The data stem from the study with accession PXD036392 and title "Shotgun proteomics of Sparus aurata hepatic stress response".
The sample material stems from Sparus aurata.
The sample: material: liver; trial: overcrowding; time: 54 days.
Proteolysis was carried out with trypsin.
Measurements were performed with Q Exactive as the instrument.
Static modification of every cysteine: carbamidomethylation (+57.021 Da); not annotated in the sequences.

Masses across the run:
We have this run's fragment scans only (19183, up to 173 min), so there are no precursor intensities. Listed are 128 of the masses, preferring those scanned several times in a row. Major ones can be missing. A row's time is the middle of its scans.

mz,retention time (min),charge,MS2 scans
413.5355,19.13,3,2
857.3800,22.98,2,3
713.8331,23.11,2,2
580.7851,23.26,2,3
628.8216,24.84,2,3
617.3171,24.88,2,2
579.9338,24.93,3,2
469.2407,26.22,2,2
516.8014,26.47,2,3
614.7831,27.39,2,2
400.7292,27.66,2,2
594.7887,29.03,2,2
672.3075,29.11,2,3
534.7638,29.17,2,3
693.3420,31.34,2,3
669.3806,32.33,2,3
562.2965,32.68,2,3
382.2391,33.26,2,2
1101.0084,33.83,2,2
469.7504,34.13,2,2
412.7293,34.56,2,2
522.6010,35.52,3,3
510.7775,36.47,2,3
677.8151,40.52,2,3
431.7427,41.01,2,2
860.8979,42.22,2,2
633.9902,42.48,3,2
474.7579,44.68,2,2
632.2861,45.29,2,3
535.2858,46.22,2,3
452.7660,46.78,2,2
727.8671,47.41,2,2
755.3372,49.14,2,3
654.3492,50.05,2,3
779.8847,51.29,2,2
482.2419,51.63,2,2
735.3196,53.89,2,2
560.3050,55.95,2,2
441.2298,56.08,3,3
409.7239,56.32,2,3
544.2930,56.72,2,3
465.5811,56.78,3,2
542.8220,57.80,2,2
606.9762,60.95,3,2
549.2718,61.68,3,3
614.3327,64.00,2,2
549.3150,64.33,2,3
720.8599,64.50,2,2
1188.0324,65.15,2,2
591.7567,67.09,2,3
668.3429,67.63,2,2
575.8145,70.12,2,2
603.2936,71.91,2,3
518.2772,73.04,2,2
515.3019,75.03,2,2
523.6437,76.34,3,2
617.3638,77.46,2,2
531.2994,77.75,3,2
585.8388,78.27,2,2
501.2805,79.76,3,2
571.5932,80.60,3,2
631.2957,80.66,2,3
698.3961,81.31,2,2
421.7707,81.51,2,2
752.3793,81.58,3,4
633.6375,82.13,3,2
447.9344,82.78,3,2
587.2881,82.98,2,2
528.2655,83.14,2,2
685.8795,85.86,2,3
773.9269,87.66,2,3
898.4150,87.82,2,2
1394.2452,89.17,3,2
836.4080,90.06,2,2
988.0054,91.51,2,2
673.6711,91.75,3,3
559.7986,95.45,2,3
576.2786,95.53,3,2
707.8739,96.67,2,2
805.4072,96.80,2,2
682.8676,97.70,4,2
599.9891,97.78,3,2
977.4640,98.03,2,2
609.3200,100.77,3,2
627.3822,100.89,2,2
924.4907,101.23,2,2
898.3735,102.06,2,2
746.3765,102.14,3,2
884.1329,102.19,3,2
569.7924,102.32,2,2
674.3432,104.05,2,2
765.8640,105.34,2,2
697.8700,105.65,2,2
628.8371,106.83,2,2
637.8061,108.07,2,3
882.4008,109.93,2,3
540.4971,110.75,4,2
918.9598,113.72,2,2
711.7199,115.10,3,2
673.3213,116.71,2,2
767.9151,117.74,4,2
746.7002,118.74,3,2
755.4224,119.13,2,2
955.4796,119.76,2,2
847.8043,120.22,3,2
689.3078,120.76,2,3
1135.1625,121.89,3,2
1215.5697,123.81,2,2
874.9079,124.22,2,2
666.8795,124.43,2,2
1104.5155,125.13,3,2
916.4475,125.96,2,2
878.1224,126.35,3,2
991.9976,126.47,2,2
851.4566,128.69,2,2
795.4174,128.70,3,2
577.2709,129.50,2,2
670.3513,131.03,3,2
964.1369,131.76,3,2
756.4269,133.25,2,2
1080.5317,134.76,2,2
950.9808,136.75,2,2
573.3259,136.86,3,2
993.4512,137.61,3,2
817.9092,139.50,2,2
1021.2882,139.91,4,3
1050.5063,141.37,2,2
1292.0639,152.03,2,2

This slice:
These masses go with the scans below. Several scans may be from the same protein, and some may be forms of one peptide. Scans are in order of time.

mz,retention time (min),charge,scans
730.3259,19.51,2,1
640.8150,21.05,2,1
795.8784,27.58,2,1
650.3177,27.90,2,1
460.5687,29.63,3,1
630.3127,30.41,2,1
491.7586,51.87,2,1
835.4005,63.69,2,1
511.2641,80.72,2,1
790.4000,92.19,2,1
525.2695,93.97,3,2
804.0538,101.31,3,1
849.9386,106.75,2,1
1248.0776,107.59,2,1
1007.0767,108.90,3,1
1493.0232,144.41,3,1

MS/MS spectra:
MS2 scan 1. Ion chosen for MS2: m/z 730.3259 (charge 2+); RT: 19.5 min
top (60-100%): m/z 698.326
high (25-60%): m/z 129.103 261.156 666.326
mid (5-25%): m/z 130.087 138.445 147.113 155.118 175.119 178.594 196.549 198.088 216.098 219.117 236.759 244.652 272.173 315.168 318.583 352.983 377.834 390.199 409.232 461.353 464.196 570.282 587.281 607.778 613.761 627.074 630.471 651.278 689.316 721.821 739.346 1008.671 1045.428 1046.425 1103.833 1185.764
Sequences that fit: none found

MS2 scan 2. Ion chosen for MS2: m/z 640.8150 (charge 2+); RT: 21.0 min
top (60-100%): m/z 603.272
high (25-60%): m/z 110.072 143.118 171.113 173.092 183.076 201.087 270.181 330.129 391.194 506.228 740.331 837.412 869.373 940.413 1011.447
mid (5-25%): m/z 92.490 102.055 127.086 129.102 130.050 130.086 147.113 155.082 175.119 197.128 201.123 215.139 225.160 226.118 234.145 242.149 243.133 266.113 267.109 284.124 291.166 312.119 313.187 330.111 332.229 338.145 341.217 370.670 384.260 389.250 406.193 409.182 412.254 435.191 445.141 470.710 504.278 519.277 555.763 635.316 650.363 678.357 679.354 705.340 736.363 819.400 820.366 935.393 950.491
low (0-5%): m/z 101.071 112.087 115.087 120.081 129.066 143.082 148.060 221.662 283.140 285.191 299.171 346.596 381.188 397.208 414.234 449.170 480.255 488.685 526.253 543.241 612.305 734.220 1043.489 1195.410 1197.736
Sequences that fit:
1. GLVAAEHPDSER (high, 99%)
From: Spectrin beta chain (SPTBN1, A0A671WI59)
Identified fragments: y1 at 175.119, y3 at 391.194, y5 at 603.272, y6 at 740.331, y6(2+) at 370.670, y7 at 869.373, y7(2+) at 435.191, y8 at 940.413, y8(2+) at 470.710, y9 at 1011.447, y10(2+) at 555.763, y11(2+) at 612.305, b2 at 171.113, b3 at 270.181, b4 at 341.217, b5 at 412.254, b7 at 678.357, a2 at 143.118, a5 at 384.260, a7 at 650.363, internal AA-CO at 115.087, internal AA at 143.082, internal VAA at 242.149, internal EH at 267.109, internal AEH at 338.145, internal AAEH at 409.182, imm(E) at 102.055, imm(H) at 110.072, imm(R-NH3) at 112.087
Probably co-isolated: EAM[Oxidation]DDGEIDGSK/2 at m/z 641.76, with y1 at 147.113, b2 at 201.087, y2 at 234.145, y3 at 291.166, y4 at 406.193, y5 at 519.277, y7 at 705.340, y8 at 820.366, y9 at 935.393

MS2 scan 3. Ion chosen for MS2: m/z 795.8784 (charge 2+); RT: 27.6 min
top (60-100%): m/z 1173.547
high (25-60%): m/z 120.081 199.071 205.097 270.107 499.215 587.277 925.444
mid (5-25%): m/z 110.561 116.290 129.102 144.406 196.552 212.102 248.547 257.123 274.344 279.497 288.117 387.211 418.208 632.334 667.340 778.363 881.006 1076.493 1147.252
Sequences that fit:
1. FGVNPSNNETQQQK (fairly high, 90%)
From: Glucocorticoid receptor (nr3c1, A0A671WXK7)
Identified fragments: y5 at 632.334, y9 at 1076.493, y10 at 1173.547, y10(2+) at 587.277, b2 at 205.097, b4 at 418.208, y1-H2O at 129.102, imm(F) at 120.081

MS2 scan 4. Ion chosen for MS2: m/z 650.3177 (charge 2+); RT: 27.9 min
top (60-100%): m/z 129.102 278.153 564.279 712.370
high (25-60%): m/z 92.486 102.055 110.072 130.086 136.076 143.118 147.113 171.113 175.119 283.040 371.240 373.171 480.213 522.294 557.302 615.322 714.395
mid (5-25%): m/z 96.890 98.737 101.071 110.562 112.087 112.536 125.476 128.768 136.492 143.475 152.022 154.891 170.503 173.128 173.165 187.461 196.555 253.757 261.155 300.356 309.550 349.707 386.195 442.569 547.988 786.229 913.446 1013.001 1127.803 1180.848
Sequences that fit: no reliable match

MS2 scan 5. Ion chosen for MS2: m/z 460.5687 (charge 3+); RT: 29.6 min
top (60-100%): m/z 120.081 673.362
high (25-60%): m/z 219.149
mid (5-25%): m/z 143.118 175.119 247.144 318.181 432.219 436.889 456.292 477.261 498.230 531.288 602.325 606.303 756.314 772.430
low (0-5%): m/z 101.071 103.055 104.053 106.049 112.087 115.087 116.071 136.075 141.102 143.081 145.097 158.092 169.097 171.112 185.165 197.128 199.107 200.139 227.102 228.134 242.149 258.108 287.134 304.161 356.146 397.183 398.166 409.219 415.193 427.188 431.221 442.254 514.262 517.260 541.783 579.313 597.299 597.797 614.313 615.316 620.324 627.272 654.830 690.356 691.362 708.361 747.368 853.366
Sequences that fit:
1. APEEPREDPLAR (high, 99%)
From: Anion exchange protein (SLC4A1, A0A671YQ03)
Identified fragments: y1 at 175.119, y4 at 456.292, y8(2+) at 477.261, y9(2+) at 541.783, y10(2+) at 606.303, y11(2+) at 654.830, y11(3+) at 436.889, b2 at 169.097, y1-NH3 at 158.092, y10-H2O(2+) at 597.299, a2 at 141.102, imm(R-NH3) at 112.087, y10-H2O(2+) iso1 at 597.797
Probably co-isolated: FVAAVQER/2 at m/z 460.25, with b2 at 247.144, y2 at 304.161, b3 at 318.181, y3 at 432.219, y4 at 531.288, y5 at 602.325, y6 at 673.362, y7 at 772.430

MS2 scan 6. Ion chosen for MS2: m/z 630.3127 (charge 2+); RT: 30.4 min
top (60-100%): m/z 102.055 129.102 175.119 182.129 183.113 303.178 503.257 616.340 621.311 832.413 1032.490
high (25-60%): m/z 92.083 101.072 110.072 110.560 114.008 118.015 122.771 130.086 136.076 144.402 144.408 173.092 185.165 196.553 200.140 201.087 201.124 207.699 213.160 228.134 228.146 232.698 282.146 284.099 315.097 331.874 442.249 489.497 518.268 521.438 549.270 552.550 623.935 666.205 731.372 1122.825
Sequences that fit:
1. QVAETDLAEQR (high, 99%)
From: Plectin (pleca, A0A671YRC3)
Identified fragments: y1 at 175.119, y2 at 303.178, y4 at 503.257, y5 at 616.340, y6 at 731.372, y7 at 832.413, y9 at 1032.490, b2 at 228.134, b3-NH3 at 282.146, a1 at 101.072, a2 at 200.140, p-H2O(2+) at 621.311, imm(E) at 102.055

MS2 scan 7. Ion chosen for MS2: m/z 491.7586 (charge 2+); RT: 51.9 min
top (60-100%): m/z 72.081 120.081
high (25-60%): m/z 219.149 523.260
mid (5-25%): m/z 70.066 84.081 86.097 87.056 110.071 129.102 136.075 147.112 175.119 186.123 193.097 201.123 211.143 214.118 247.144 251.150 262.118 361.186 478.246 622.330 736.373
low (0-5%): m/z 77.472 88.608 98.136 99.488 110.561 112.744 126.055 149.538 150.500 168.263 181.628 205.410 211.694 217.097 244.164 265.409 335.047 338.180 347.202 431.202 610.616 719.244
Sequences that fit:
1. VFNVGQYR (high, 99%)
From: 6-phosphofructo-2-kinase/fructose-2, 6-bisphosphatase (Q9YGX7)
Identified fragments: y1 at 175.119, y2 at 338.180, y4 at 523.260, y5 at 622.330, y6 at 736.373, b2 at 247.144, b3 at 361.186, a2 at 219.149, internal NV-CO at 186.123, internal NV at 214.118, internal FN at 262.118, imm(V) at 72.081, imm(N) at 87.056, imm(F) at 120.081, imm(Y) at 136.075

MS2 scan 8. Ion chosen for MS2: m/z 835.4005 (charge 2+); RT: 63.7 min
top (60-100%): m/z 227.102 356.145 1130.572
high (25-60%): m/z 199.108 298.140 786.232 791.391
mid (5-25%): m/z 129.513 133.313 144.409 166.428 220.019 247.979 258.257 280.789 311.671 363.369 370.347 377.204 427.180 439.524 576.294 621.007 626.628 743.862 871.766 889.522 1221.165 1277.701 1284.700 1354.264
Sequences that fit:
1. [Acetyl]-AAPEEPELSQAQTEK (fairly high, 90%)
From: FAS-associated factor 2 (FAF2, A0A671Z3C9)
Identified fragments: y3 at 377.204, y5 at 576.294, y7 at 791.391, y10 at 1130.572

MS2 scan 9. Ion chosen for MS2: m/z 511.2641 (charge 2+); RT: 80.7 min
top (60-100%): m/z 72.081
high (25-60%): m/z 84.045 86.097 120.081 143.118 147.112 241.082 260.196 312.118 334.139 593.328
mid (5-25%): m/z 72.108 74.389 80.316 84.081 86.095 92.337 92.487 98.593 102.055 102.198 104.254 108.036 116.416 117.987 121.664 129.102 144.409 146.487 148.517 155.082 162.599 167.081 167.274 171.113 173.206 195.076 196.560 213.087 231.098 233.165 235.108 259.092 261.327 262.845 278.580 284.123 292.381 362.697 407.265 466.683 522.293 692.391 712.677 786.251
Sequences that fit:
1. EEAVADFLK (high, 99%)
From: 6-phosphofructo-2-kinase/fructose-2, 6-bisphosphatase (Q9YGX7)
Identified fragments: y1 at 147.112, y2 at 260.196, y3 at 407.265, y4 at 522.293, y5 at 593.328, y6 at 692.391, b2 at 259.092, y1-H2O at 129.102, b2-H2O at 241.082, b3-H2O at 312.118, a1 at 102.055, a2 at 231.098, internal AV-CO at 143.118, internal AV at 171.113, internal ADF at 334.139, imm(V) at 72.081, imm(E-H2O) at 84.045, imm(K-NH3) at 84.081, imm(L/I) at 86.097, imm(F) at 120.081

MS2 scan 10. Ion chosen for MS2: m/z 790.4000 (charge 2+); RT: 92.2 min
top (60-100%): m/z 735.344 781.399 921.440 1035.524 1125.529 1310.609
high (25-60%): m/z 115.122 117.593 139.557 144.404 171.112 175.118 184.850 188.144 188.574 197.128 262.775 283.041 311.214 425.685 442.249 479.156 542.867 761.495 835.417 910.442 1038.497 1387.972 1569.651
Sequences that fit:
1. LGVGQSQEMNTLFR (high, 99%)
From: La ribonucleoprotein 1B (larp1b, A0A671XEP1)
Identified fragments: y1 at 175.118, y6 at 781.399, y7 at 910.442, y8 at 1038.497, y9 at 1125.529, y11 at 1310.609, b2 at 171.112

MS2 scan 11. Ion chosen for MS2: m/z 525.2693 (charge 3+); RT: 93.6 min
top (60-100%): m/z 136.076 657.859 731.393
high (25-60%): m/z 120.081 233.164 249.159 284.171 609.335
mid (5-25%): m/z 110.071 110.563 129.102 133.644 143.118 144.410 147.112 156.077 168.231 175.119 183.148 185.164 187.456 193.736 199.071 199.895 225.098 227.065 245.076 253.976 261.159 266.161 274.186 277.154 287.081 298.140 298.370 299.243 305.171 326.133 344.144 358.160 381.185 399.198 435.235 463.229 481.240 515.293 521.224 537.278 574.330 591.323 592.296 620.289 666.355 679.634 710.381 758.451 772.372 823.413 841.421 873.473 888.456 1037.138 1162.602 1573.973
Sequences that fit:
1. YIEDVIMTPLDHK (high, 99%)
From: 6-pyruvoyl tetrahydrobiopterin synthase (PTS, A0A671V752)
Identified fragments: y1 at 147.112, y2 at 284.171, y3 at 399.198, y5 at 609.335, y5(2+) at 305.171, y6 at 710.381, y7 at 841.421, b2 at 277.154, b4 at 521.224, b5 at 620.289, y1-H2O at 129.102, y2-H2O at 266.161, y3-H2O at 381.185, y5-H2O at 591.323, y7-H2O at 823.413, a2 at 249.159, a5 at 592.296, internal EDV-H2O at 326.133, internal EDV at 344.144, internal IED at 358.160, internal PLDH at 463.229, imm(H) at 110.071, imm(Y) at 136.076

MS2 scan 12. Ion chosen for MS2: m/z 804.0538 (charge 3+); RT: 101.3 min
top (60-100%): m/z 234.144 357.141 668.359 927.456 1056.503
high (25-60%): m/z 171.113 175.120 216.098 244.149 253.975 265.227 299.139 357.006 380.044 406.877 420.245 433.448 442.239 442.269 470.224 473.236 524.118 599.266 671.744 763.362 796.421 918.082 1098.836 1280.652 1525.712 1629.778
Sequences that fit:
1. SQSEGPVVTPSGDIEMQTFSVSK (fairly high, 90%)
From: Anion exchange protein (SLC4A1, A0A671YQ03)
Identified fragments: y2 at 234.144, y4 at 420.245, y6 at 668.359, y7 at 796.421, y8 at 927.456, y9 at 1056.503, y14 at 1525.712, y14(2+) at 763.362, b2 at 216.098, internal PSGD at 357.141, internal PSGDI at 470.224, internal PSGDIE at 599.266

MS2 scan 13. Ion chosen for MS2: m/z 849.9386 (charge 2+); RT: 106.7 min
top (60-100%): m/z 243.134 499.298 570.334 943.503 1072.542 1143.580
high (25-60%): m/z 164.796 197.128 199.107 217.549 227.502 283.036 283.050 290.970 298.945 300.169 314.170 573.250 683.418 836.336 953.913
Sequences that fit:
1. LEAELAEMELAPVQR (high, 99%)
From: LLGL scribble cell polarity complex component 2 (LLGL2, A0A671VEN7)
Identified fragments: y4 at 499.298, y5 at 570.334, y6 at 683.418, y8 at 943.503, y9 at 1072.542, y10 at 1143.580, b2 at 243.134, b3 at 314.170, internal PV at 197.128

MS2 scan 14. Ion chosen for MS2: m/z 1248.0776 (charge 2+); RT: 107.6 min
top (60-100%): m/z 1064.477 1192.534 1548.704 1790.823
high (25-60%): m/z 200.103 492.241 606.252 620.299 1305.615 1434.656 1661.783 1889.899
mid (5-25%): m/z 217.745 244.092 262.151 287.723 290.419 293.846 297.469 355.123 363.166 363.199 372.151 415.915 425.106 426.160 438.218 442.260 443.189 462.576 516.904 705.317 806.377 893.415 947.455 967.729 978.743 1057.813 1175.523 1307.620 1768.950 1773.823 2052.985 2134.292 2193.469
Sequences that fit:
1. GDAQAYVELNELQGNSWQETSR (high, 99%)
From: Anion exchange protein (SLC4A1, A0A671YQ03)
Identified fragments: y2 at 262.151, y3 at 363.199, y4 at 492.241, y5 at 620.299, y6 at 806.377, y7 at 893.415, y9 at 1064.477, y10 at 1192.534, y11 at 1305.615, y12 at 1434.656, y13 at 1548.704, y14 at 1661.783, y15 at 1790.823, y16 at 1889.899, y17 at 2052.985, b3 at 244.092, b4 at 372.151, b5 at 443.189, b6 at 606.252, b7 at 705.317, b9 at 947.455, y10-NH3 at 1175.523, y15-NH3 at 1773.823, b4-NH3 at 355.123, b5-NH3 at 426.160, internal AQ at 200.103, internal QAY at 363.166

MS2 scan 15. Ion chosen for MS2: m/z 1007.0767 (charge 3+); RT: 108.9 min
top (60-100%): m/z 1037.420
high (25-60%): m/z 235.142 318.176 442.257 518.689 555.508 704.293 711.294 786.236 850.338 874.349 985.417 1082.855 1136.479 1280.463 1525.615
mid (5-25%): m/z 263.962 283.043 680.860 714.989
Sequences that fit:
1. DSQSSDGSAQAPSEFGSNMVYYYDDGNK (low, 60%)
From: La ribonucleoprotein 1B (larp1b, A0A671XEP1), if the peptide is right
Identified fragments: y3 at 318.176, y6 at 711.294, y7 at 874.349, y8 at 1037.420, y9 at 1136.479, y13 at 1525.615

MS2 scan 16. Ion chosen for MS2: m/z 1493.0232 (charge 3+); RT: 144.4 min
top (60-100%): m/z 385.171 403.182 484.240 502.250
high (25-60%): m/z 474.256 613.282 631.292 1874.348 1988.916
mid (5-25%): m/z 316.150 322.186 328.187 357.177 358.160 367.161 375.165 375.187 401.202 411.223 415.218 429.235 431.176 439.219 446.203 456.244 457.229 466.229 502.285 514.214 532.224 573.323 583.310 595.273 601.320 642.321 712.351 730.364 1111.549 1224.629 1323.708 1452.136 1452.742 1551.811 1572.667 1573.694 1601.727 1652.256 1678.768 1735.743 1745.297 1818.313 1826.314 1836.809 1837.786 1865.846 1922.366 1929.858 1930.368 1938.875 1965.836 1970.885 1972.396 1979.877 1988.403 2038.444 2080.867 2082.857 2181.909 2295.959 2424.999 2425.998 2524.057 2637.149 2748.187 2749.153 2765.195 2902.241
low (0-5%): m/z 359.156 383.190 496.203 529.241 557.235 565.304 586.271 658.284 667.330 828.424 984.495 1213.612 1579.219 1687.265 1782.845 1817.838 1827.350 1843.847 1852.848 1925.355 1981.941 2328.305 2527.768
Sequences that fit: unidentified

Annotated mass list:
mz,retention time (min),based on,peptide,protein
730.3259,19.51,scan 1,no label,-
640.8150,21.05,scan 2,GLVAAEHPDSER,SPTBN1
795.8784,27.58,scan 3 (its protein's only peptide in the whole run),FGVNPSNNETQQQK,nr3c1 (rests on one peptide)
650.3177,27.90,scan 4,no label,-
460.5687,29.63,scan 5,APEEPREDPLAR,SLC4A1
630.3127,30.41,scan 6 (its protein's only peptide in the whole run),QVAETDLAEQR,pleca (rests on one peptide)
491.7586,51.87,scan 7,VFNVGQYR,"6-phosphofructo-2-kinase/fructose-2, 6-bisphosphatase (Q9YGX7)"
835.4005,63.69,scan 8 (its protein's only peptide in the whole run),[Acetyl]-AAPEEPELSQAQTEK,FAF2 (rests on one peptide)
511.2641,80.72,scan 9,EEAVADFLK,"6-phosphofructo-2-kinase/fructose-2, 6-bisphosphatase (Q9YGX7)"
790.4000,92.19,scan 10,LGVGQSQEMNTLFR,larp1b
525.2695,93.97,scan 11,YIEDVIMTPLDHK,PTS
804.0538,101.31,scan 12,SQSEGPVVTPSGDIEMQTFSVSK,SLC4A1
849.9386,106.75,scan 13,LEAELAEMELAPVQR,LLGL2
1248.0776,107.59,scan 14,GDAQAYVELNELQGNSWQETSR,SLC4A1
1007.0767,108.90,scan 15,DSQSSDGSAQAPSEFGSNMVYYYDDGNK (uncertain),"larp1b, if the peptide is right"
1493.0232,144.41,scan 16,no label,-

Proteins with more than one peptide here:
- Scans 5, 12 and 14: 3 peptides of Anion exchange protein (SLC4A1, A0A671YQ03). These scans cover residues 72-93, 176-198 and 348-359 of its 915 residues.
- Scans 7 and 9: 2 peptides of 6-phosphofructo-2-kinase/fructose-2, 6-bisphosphatase (Q9YGX7). These scans cover residues 73-80 and 186-194 of its 470 residues.